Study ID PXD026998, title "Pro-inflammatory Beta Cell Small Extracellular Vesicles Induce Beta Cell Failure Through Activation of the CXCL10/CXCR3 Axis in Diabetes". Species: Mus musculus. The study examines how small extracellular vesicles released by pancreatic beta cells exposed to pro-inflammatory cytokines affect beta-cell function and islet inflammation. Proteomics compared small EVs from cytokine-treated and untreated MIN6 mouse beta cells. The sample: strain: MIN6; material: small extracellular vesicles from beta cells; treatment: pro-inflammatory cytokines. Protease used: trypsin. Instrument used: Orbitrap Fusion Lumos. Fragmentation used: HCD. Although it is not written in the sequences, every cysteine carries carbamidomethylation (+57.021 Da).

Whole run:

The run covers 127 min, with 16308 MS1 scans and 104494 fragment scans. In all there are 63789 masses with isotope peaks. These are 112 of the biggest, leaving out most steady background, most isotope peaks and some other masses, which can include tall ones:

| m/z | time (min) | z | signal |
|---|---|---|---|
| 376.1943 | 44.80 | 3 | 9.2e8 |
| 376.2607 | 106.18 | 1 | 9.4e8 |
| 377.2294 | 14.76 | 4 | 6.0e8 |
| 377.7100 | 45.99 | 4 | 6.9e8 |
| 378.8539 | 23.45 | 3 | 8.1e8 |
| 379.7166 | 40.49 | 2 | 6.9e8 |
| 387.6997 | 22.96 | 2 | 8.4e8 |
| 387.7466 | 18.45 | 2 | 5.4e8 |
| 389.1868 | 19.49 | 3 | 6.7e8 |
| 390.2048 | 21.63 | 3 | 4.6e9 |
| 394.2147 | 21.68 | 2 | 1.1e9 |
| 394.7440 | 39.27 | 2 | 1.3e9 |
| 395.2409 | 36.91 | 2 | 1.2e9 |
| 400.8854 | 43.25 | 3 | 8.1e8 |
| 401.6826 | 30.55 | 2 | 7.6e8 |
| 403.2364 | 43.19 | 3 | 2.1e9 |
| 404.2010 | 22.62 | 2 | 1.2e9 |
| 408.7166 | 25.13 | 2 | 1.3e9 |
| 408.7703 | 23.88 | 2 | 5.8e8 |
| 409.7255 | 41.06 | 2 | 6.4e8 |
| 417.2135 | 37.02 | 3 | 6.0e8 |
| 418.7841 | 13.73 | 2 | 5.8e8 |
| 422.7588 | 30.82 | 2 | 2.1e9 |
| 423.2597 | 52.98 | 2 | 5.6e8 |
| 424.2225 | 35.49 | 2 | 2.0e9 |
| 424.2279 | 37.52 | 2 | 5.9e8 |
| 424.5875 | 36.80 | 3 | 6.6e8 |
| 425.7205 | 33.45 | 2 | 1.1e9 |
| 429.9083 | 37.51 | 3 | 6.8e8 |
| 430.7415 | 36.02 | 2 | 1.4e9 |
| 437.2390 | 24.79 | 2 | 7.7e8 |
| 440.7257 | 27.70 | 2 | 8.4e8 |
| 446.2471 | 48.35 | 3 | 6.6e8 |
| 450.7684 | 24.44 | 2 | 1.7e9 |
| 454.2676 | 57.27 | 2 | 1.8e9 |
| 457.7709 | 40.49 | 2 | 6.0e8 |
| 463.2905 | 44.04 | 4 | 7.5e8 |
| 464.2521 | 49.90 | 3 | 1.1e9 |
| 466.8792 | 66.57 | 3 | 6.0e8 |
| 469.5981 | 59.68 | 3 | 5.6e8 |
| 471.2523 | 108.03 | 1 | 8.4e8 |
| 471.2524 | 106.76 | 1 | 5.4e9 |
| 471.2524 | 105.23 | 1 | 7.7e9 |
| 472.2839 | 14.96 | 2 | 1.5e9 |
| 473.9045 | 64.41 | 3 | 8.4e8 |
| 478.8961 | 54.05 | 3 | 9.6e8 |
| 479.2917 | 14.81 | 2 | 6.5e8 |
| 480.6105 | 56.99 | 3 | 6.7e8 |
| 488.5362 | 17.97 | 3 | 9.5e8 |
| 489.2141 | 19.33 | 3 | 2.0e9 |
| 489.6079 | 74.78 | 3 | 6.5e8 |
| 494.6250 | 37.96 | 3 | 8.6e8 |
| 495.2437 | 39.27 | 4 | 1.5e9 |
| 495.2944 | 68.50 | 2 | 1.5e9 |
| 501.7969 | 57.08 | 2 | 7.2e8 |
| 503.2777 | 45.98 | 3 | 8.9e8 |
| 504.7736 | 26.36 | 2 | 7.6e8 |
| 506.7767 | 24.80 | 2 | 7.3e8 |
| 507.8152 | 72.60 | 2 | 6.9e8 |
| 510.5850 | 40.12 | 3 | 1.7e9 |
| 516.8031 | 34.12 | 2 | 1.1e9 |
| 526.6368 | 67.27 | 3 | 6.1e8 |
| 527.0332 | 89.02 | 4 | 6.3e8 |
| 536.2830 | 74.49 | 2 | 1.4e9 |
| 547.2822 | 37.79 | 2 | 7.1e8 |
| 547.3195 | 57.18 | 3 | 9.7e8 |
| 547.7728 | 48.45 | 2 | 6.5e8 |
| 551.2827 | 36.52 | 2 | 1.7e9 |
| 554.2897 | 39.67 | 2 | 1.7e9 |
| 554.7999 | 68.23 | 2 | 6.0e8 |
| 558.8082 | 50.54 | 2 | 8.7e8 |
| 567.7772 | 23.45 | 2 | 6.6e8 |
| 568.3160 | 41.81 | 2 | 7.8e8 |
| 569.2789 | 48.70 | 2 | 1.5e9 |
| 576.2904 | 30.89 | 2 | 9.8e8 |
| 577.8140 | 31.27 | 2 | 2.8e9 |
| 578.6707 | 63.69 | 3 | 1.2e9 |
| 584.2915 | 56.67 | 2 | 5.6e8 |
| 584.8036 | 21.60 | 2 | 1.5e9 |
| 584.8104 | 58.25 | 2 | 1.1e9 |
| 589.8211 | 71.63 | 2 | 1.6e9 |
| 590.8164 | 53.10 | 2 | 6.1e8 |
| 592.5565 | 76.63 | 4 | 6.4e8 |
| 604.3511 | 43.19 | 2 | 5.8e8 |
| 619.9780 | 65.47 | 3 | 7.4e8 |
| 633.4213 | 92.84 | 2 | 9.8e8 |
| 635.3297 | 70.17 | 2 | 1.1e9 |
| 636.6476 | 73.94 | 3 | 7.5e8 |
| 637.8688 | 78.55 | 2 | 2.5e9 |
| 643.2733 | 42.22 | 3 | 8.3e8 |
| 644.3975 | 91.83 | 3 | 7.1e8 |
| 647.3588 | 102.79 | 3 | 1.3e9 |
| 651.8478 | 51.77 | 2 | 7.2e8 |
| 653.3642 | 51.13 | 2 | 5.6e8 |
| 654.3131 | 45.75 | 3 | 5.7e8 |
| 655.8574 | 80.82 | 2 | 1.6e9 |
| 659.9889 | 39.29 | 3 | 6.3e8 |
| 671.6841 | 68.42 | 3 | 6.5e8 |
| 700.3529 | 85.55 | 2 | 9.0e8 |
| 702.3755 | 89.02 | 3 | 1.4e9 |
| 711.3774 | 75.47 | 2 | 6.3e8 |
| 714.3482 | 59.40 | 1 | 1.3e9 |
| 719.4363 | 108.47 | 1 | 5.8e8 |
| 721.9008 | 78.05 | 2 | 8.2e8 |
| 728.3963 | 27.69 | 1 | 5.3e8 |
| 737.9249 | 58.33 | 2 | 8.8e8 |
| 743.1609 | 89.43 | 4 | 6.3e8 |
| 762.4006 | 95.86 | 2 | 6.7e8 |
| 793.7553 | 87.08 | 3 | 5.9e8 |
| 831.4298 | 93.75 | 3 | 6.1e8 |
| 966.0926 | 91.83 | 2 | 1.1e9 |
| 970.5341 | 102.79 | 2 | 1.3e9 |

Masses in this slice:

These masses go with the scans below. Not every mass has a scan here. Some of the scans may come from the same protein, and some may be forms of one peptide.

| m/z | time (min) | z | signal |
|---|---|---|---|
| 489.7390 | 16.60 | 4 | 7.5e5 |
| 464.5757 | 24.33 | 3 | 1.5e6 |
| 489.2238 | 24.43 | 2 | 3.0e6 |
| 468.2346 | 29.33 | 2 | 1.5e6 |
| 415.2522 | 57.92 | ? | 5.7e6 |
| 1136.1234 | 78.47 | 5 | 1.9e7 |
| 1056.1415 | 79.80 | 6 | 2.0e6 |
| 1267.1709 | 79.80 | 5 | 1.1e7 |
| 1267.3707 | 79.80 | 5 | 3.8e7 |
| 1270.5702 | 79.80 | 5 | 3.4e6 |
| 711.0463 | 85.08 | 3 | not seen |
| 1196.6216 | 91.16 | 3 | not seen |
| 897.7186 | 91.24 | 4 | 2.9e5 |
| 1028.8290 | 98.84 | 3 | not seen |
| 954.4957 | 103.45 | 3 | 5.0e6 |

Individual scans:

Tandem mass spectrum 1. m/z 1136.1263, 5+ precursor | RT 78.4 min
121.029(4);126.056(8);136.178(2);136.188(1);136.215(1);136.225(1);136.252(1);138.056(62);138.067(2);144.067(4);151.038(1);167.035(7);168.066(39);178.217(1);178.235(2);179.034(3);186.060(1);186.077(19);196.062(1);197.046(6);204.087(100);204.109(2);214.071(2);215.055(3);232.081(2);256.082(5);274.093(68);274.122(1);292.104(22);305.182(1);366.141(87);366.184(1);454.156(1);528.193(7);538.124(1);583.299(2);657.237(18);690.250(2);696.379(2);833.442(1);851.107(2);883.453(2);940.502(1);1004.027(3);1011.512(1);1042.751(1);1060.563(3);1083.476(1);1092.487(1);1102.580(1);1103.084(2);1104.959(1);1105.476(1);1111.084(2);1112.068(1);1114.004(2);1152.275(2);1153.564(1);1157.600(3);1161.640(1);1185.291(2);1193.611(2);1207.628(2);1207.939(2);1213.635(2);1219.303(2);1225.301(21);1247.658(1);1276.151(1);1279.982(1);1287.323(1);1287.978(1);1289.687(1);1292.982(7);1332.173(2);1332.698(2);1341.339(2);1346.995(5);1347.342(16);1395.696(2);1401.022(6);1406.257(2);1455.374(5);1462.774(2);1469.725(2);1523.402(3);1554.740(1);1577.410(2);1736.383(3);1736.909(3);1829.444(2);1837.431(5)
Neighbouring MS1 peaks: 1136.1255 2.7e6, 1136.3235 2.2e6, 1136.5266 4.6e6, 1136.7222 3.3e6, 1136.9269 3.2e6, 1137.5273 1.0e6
Interpretation: GFQHLLHTLNQPNHQLQLTTGNGLFIN(HexNAc4Hex5NeuAc2)ESAK isolated at M+1 - 0.90
Identified fragments:
204.087	ox HexNAc
366.141	ox HexHexNAc
274.093	ox NeuAc-H2O
138.056	ox HexNAc fragment
168.066	ox HexNAc-2H2O
292.104	ox NeuAc
1225.301	Y1+++
186.077	ox HexNAc-H2O
657.237	ox HexHexNAcNeuAc
1292.982	Y2+++
528.193	ox Hex2HexNAc
1401.022	Y4+++
1346.995	Y3+++
1837.431	Y1++
144.067	ox HexNAc fragment
1004.027	b17++
1060.563	b18++
1157.600	Y0+++
583.299	b5
1103.084	b19-NH3++ isotope
696.379	b6
883.453	b15++
1332.173	b24++
1111.084	b19++
1289.687	b11
1102.580	b19-NH3++
833.442	b7
305.182	y3

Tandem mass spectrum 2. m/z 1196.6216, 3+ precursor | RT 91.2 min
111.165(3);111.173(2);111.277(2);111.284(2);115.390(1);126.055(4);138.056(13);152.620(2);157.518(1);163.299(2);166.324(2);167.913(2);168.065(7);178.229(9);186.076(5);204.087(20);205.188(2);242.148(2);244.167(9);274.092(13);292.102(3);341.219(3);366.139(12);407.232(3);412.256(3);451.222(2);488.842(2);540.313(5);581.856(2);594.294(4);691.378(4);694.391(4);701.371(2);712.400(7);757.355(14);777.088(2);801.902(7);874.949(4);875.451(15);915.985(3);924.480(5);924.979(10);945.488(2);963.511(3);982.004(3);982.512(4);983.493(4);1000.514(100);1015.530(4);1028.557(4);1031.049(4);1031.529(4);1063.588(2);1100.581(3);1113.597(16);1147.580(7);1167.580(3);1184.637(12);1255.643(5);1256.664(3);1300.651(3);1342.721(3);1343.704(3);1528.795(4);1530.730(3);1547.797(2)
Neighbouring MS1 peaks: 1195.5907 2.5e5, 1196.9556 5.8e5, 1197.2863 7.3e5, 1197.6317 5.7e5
Interpretation: VIQAQTAYSANPASQAFVLVDASAALPPDGNLYPK - 0.90
Identified fragments:
1000.514	y9
1113.597	y10
1184.637	y11
244.167	y2
1147.580	b11
712.400	b7
540.313	b5
1015.530	b10-H2O
983.493	y9-NH3
982.512	y9-H2O
694.391	b7-H2O
691.378	y6
594.294	internal PPDGNL
341.219	b3
1342.721	y13
407.232	y3
412.256	b4
242.148	internal IQ

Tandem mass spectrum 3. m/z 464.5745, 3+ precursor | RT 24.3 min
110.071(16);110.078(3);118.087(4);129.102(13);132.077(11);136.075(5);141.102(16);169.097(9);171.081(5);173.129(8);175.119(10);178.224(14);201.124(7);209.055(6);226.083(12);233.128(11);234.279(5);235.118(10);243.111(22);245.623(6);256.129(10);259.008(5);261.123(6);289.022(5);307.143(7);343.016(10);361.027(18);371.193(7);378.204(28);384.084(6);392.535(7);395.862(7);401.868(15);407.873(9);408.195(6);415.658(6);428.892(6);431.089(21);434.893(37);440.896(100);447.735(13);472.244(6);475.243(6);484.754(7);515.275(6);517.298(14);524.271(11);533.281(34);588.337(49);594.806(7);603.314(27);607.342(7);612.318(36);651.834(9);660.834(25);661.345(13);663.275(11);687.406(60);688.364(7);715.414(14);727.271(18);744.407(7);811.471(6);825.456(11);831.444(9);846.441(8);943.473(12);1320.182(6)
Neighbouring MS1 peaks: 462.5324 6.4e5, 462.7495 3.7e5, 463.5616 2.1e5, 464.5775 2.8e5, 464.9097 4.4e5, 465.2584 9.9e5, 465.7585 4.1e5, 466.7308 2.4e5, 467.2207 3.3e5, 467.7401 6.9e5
Interpretation: APGTPHSHTKPYV - 0.99
Identified fragments:
440.896	y12+++
612.318	y11++
533.281	y9++
378.204	y3
603.314	y11-H2O++
660.834	y12++
141.102	a2
110.071	imm H
524.271	y9-H2O++
256.129	internal PGT
169.097	b2
651.834	y12-H2O++
831.444	y7
484.754	y8++
744.407	y6
607.342	y5
136.075	imm Y
118.087	y1

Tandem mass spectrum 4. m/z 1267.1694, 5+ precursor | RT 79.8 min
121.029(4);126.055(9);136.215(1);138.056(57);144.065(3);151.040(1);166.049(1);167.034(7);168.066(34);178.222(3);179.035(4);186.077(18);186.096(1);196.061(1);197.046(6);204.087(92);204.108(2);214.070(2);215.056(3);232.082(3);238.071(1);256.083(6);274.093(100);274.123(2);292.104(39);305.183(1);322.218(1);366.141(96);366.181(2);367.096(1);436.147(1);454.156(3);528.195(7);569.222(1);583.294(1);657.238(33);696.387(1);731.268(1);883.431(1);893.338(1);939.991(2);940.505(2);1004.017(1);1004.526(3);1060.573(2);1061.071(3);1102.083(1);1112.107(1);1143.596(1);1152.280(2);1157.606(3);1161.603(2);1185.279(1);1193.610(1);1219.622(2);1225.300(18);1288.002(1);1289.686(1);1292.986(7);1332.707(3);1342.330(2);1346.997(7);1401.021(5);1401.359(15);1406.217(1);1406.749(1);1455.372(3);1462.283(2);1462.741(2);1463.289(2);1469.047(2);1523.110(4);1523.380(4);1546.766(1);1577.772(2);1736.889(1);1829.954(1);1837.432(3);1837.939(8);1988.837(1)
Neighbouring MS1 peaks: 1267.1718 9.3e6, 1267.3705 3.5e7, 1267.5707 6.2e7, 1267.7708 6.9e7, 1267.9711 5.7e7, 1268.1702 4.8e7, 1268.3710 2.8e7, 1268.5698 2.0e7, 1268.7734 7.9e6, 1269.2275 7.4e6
Interpretation: GFQHLLHTLNQPNHQLQLTTGNGLFIN(HexNAc5Hex6NeuAc3)ESAK - 0.90
Identified fragments:
274.093	ox NeuAc-H2O
366.141	ox HexHexNAc
204.087	ox HexNAc
138.056	ox HexNAc fragment
292.104	ox NeuAc
168.066	ox HexNAc-2H2O
657.238	ox HexHexNAcNeuAc
186.077	ox HexNAc-H2O
1225.300	Y1+++
1401.359	Y4+++ isotope
1837.939	Y1++ isotope
1292.986	Y2+++
528.195	ox Hex2HexNAc
1346.997	Y3+++
1401.021	Y4+++
1157.606	Y0+++
144.065	ox HexNAc fragment
1061.071	b18++ isotope
1837.432	Y1++
1004.526	b17++ isotope
1060.573	b18++
1161.603	b10
939.991	b16++
1462.283	b26++
1289.686	b11
696.387	b6
1102.083	b19-H2O++
1143.596	b10-H2O
1004.017	b17++
883.431	b15++
583.294	b5
305.183	y3

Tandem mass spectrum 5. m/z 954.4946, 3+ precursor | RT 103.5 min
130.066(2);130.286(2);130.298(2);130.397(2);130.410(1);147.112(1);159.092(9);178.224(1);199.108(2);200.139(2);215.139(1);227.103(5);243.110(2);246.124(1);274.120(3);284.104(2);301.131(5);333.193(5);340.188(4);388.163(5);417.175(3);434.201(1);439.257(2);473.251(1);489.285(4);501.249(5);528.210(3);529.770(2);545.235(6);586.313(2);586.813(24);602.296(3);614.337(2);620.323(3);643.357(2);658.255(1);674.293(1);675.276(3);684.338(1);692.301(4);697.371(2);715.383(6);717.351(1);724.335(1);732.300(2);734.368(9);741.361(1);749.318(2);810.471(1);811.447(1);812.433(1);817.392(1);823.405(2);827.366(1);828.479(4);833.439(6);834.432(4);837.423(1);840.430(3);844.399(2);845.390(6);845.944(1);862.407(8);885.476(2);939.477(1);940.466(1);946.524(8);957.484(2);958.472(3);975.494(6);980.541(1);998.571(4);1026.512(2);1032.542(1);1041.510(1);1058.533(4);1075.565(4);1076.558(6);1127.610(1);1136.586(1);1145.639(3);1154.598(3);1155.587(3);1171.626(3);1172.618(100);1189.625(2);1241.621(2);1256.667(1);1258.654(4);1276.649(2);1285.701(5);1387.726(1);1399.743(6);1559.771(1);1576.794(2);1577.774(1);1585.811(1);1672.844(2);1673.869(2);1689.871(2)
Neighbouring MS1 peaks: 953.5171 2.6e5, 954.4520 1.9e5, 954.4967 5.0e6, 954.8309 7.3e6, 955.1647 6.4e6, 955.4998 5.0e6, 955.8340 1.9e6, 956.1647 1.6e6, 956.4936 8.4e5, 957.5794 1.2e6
Interpretation: SSQNQFGILTLSWNIPELVNMGVWK - 0.99
Identified fragments:
1172.618	y10
586.813	y10++
159.092	imm W
734.368	y6
946.524	y8
862.407	b8
845.390	b8-NH3
1399.743	y12
545.235	b5
833.439	y7
975.494	b9
1285.701	y11
301.131	internal WN
388.163	internal SWN
501.249	internal LSWN
333.193	y2
227.103	internal PE
1075.565	y9
692.301	b6
489.285	y4
1258.654	b12-H2O
340.188	internal IPE
1058.533	b10-H2O
1155.587	y10-NH3
1171.626	b11-H2O
274.120	internal SW
1154.598	y10-H2O
958.472	b9-NH3
620.323	y5
417.175	b4
528.210	b5-NH3
675.276	b6-NH3
1189.625	b11
1672.844	y14
643.357	y11++
1276.649	b12
1689.871	b15
844.399	b8-H2O
439.257	internal PELV
243.110	internal QN
199.108	internal PE-CO
529.770	y9-NH3++
957.484	b9-H2O
1576.794	b14
749.318	b7
732.300	b7-NH3
684.338	internal PELVNM
1559.771	b14-NH3
1585.811	y13
674.293	b6-H2O
147.112	y1
246.124	internal SW-CO
717.351	y6-NH3
215.139	internal LT
1387.726	y24++

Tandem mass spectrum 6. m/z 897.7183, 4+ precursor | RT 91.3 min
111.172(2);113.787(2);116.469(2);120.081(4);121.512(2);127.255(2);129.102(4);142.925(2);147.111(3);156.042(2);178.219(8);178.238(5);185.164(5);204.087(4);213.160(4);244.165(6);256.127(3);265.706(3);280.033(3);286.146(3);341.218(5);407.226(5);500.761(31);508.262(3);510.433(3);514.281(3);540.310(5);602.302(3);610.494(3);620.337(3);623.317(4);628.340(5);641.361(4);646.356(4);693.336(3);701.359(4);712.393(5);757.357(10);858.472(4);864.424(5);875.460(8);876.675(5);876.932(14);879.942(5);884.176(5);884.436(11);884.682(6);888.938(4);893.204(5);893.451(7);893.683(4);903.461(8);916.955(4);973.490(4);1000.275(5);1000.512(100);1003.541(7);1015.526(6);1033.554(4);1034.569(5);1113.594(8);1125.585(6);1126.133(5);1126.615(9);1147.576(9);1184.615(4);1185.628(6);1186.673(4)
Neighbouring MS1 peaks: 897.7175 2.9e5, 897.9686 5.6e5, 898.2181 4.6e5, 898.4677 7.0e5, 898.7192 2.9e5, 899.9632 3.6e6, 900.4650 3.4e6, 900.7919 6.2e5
Same neutral mass as scan 2, in a different charge state and at about the same time. The peaks in common include scan 2's b5, b7, b11, y2, y3, y9, y10 and y11.
Interpretation: VIQAQTAYSANPASQAFVLVDASAALPPDGNLYPK - 0.90
Identified fragments:
1000.512	y9
500.761	y9++
1147.576	b11
875.460	b8
1113.594	y10
903.461	y8
893.451	precursor-NH3++++
1015.526	b10-H2O
244.165	y2
185.164	a2
712.393	b7
341.218	b3
628.340	y12++
540.310	b5
893.204	precursor-H2O++++
407.226	y3
213.160	b2
120.081	imm F
1184.615	y11
641.361	b6
129.102	y1-H2O
256.127	internal PAS
147.111	y1

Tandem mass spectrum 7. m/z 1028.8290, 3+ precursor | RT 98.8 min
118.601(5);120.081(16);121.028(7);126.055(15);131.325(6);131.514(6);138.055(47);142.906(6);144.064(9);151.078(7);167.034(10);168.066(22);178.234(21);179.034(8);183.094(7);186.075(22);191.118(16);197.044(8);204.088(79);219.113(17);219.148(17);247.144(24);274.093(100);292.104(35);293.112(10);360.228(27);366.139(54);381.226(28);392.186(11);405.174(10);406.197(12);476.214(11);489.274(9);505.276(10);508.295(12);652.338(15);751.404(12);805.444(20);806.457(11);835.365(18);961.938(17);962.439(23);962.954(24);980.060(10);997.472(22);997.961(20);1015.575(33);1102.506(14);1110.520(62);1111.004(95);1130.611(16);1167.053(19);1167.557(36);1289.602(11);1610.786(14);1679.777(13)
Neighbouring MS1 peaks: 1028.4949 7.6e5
Interpretation: VFLYEVLPEAPFFLECN(deam)SFTSPDPHK - 0.70
Identified fragments:
1111.004	y19++
1167.557	y20++
381.226	y3
360.228	b3
247.144	b2
962.439	y16++
997.472	y9-H2O
997.961	y17++
219.148	a2
120.081	imm F
191.118	y3++
652.338	b5
1102.506	y19-NH3++
1679.777	y14
406.197	internal LYE
751.404	b6
392.186	internal YEV
505.276	b4-H2O

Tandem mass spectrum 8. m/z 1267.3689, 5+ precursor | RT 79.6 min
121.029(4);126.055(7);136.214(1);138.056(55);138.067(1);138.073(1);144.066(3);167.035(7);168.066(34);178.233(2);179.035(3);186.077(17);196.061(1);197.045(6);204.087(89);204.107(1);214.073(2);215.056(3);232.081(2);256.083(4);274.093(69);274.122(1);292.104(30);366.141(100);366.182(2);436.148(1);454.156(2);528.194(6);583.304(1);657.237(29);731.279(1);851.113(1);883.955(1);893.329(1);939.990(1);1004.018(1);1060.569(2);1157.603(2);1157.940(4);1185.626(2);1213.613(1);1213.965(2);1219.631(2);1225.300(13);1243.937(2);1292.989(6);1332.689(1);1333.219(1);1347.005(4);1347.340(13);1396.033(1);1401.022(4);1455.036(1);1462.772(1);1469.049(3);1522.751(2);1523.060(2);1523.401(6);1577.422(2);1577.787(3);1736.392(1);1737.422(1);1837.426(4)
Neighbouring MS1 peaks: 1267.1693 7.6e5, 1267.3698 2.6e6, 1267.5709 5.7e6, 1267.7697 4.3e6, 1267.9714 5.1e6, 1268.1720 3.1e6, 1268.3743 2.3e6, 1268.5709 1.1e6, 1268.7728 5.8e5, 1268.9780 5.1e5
Interpretation: not identified

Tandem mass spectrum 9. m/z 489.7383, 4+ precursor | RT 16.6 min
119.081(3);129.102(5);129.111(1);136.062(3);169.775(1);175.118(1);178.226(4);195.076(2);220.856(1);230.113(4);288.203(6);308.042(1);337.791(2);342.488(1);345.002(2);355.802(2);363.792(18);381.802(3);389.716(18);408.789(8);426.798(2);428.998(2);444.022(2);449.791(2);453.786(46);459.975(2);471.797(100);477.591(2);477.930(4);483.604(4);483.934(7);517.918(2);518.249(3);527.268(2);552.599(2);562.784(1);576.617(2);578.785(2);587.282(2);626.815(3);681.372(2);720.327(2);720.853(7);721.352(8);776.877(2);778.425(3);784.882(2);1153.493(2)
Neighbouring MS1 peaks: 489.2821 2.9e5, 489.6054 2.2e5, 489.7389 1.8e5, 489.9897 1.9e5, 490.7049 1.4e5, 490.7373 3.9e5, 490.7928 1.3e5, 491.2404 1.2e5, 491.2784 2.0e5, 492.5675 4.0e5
Interpretation: TQASQSTQAHENNRDIR - 0.90
Identified fragments:
721.352	y12++ isotope
720.853	y12++
288.203	y2
230.113	b2
518.249	y8-H2O++
626.815	y10++
784.882	y13++
527.268	y8++
552.599	y14+++
562.784	y9++
175.118	y1

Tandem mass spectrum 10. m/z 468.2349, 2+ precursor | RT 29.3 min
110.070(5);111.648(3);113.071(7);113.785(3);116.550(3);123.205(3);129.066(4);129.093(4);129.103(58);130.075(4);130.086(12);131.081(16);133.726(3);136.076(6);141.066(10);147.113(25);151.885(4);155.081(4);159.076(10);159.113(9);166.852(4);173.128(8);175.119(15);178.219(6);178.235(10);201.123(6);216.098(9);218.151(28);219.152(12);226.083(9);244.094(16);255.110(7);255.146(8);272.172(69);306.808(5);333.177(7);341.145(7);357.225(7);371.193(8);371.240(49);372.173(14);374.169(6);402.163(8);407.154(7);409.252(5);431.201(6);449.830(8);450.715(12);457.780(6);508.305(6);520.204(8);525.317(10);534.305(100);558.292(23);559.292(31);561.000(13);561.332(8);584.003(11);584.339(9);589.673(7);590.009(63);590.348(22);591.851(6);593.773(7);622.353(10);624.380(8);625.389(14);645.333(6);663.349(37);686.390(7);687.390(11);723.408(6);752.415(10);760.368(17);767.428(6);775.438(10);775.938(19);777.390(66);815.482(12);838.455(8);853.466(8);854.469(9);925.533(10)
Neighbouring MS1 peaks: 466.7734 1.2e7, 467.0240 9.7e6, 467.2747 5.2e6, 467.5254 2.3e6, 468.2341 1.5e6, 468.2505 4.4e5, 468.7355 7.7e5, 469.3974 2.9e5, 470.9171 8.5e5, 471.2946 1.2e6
Interpretation: GTNEYVPR - 0.99
Identified fragments:
534.305	y4
272.172	y2
777.390	y6
371.240	y3
663.349	y5
760.368	y6-NH3
131.081	a2
175.119	y1
141.066	b2-H2O
159.076	b2
402.163	b4
255.146	y2-NH3
407.154	internal NEY
255.110	b3-H2O
645.333	y5-H2O
136.076	imm Y
374.169	a4

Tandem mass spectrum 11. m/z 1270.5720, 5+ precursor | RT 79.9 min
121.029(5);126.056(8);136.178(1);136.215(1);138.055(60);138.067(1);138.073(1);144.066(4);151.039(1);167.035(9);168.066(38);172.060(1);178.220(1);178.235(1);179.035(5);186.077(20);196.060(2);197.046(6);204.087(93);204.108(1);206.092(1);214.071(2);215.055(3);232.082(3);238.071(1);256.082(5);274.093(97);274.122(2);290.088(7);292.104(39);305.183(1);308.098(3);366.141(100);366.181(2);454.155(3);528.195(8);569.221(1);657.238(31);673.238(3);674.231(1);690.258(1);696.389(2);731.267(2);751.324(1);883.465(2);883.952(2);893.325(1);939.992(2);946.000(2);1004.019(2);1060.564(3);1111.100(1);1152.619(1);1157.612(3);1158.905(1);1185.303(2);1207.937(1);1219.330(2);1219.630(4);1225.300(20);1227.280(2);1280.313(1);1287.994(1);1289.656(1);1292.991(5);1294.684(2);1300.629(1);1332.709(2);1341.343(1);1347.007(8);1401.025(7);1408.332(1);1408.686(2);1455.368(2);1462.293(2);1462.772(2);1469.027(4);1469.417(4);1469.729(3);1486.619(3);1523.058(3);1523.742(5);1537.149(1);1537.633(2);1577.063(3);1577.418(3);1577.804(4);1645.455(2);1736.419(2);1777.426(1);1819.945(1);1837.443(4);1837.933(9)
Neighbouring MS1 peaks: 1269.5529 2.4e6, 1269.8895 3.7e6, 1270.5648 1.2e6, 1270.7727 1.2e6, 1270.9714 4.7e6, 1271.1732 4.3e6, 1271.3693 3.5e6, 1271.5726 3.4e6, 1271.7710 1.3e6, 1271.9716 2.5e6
Interpretation: GFQHLLHTLNQPNHQLQLTTGNGLFIN(HexNAc5Hex6NeuAc2NeuGc1)ESAK isolated at M+1 - 0.90
Identified fragments:
366.141	ox HexHexNAc
274.093	ox NeuAc-H2O
204.087	ox HexNAc
138.055	ox HexNAc fragment
292.104	ox NeuAc
168.066	ox HexNAc-2H2O
657.238	ox HexHexNAcNeuAc
186.077	ox HexNAc-H2O
1225.300	Y1+++
1837.933	Y1++ isotope
528.195	ox Hex2HexNAc
1347.007	Y3+++
1401.025	Y4+++
290.088	ox NeuGc-H2O
1292.991	Y2+++
1837.443	Y1++
144.066	ox HexNAc fragment
308.098	ox NeuGc
1157.612	Y0+++
1060.564	b18++
1004.019	b17++
939.992	b16++
696.389	b6
1462.293	b26++
1289.656	b11
1152.619	b20-H2O++
305.183	y3
1111.100	b19++

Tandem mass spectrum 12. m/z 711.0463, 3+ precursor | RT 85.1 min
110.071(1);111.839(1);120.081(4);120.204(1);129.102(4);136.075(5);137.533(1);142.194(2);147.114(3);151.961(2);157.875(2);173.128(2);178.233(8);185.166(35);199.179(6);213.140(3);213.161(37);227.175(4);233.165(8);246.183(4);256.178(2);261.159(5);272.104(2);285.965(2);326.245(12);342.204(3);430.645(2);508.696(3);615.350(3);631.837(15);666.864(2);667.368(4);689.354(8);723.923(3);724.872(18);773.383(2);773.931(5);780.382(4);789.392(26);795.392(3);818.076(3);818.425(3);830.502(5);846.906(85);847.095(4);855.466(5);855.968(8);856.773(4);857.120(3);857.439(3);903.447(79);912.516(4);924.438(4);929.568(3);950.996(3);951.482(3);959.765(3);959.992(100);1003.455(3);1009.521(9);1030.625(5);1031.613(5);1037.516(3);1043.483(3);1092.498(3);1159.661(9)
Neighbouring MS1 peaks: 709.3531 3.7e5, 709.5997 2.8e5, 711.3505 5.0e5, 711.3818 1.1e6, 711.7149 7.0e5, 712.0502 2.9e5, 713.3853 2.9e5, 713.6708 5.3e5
Interpretation: IVILDEADSMTSAAQAALRR - 0.90
Identified fragments:
959.992	y18++
846.906	y16++
903.447	y17++
213.161	b2
185.166	a2
789.392	y15++
724.872	y14++
631.837	y12++
326.245	b3
1009.521	y19++
689.354	y13++
199.179	internal IL-CO
227.175	internal IL
780.382	y15-H2O++
342.204	internal ILD
951.482	y18-NH3++

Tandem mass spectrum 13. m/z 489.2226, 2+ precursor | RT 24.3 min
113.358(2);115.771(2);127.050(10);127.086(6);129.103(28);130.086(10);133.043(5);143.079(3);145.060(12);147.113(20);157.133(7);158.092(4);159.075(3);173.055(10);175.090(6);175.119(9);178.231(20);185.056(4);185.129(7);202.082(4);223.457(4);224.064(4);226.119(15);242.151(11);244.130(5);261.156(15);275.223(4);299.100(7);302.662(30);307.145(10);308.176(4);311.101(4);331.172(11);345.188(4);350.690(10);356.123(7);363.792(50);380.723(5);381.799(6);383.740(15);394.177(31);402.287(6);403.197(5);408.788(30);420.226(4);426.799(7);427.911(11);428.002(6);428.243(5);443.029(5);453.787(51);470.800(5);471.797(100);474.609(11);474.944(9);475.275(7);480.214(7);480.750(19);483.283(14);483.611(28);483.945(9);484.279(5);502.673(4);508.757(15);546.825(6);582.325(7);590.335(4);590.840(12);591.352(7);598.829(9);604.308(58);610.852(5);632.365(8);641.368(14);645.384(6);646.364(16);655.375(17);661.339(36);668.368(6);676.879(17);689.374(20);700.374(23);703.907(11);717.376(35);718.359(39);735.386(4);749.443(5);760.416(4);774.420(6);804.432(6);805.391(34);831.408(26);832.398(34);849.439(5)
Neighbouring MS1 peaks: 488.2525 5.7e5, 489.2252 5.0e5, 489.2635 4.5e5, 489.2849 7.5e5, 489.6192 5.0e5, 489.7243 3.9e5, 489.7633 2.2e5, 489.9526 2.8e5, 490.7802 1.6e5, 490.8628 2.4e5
Interpretation: GDSGGPLSCK - 0.99
Identified fragments:
604.308	y5
718.359	y7
661.339	y6
805.391	y8
394.177	y3
302.662	y5++
129.103	y1-H2O
147.113	y1
145.060	a2
331.172	y6++
130.086	y1-NH3
307.145	y2
173.055	b2
356.123	b5-H2O
299.100	b4-H2O
480.214	precursor-H2O++
403.197	y8++
133.043	imm C(cam)
202.082	internal SGG

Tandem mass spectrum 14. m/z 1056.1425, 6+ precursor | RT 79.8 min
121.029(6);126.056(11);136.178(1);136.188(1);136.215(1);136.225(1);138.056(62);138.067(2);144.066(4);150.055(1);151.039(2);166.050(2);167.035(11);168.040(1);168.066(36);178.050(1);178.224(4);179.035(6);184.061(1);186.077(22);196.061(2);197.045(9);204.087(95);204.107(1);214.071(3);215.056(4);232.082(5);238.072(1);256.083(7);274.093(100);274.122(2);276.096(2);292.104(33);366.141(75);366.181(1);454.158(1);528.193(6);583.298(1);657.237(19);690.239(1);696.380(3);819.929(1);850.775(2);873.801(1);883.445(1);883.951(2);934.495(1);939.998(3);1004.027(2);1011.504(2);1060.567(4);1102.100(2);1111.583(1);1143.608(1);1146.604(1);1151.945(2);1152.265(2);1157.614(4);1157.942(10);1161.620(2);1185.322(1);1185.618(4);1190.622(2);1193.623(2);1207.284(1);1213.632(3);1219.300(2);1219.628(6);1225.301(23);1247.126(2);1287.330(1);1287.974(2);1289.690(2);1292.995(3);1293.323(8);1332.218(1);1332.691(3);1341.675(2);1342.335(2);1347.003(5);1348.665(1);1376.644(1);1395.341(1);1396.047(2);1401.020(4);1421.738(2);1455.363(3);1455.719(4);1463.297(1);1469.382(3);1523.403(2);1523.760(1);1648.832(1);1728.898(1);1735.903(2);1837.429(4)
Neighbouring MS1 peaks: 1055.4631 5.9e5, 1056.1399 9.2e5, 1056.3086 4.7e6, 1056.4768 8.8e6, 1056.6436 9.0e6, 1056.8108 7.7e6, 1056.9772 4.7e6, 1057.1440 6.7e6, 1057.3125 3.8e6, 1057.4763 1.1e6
Interpretation: GFQHLLHTLNQPNHQLQLTTGNGLFIN(HexNAc5Hex6NeuAc3)ESAK - 0.90
Identified fragments:
274.093	ox NeuAc-H2O
204.087	ox HexNAc
366.141	ox HexHexNAc
138.056	ox HexNAc fragment
168.066	ox HexNAc-2H2O
292.104	ox NeuAc
1225.301	Y1+++
186.077	ox HexNAc-H2O
657.237	ox HexHexNAcNeuAc
1157.942	Y0+++ isotope
1293.323	Y2+++ isotope
528.193	ox Hex2HexNAc
1347.003	Y3+++
1157.614	Y0+++
1401.020	Y4+++
144.066	ox HexNAc fragment
1060.567	b18++
1837.429	Y1++
939.998	b16++
1292.995	Y2+++
696.380	b6
1004.027	b17++
883.951	b15++ isotope
850.775	b23+++
1161.620	b10
1289.690	b11
1247.126	b22++
1102.100	b19-H2O++
1735.903	Y0++
1332.218	b24++
883.445	b15++
1143.608	b10-H2O
1146.604	y21-H2O++
583.298	b5
934.495	b8

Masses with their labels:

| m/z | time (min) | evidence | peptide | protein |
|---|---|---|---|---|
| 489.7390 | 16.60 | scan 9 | TQASQSTQAHENNRDIR | Coro7 |
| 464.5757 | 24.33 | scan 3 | APGTPHSHTKPYV | Rpl18 |
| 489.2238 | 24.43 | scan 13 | GDSGGPLSCK | - |
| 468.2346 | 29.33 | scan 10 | GTNEYVPR | - |
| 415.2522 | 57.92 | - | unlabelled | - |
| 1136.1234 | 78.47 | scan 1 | GFQHLLHTLNQPNHQLQLTTGNGLFIN(HexNAc4Hex5NeuAc2)ESAK isolated at M+1 | - |
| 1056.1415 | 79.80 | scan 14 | GFQHLLHTLNQPNHQLQLTTGNGLFIN(HexNAc5Hex6NeuAc3)ESAK | - |
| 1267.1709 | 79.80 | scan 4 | GFQHLLHTLNQPNHQLQLTTGNGLFIN(HexNAc5Hex6NeuAc3)ESAK | - |
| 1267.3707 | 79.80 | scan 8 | unlabelled | - |
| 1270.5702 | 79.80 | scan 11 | GFQHLLHTLNQPNHQLQLTTGNGLFIN(HexNAc5Hex6NeuAc2NeuGc1)ESAK isolated at M+1 | - |
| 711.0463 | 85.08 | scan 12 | IVILDEADSMTSAAQAALRR | Rfc4 |
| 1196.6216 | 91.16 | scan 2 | VIQAQTAYSANPASQAFVLVDASAALPPDGNLYPK | Sdcbp |
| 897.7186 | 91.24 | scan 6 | VIQAQTAYSANPASQAFVLVDASAALPPDGNLYPK | Sdcbp |
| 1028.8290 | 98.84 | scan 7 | VFLYEVLPEAPFFLECN(deam)SFTSPDPHK (uncertain) | Coro7, if the peptide is right |
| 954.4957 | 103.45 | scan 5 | SSQNQFGILTLSWNIPELVNMGVWK | - |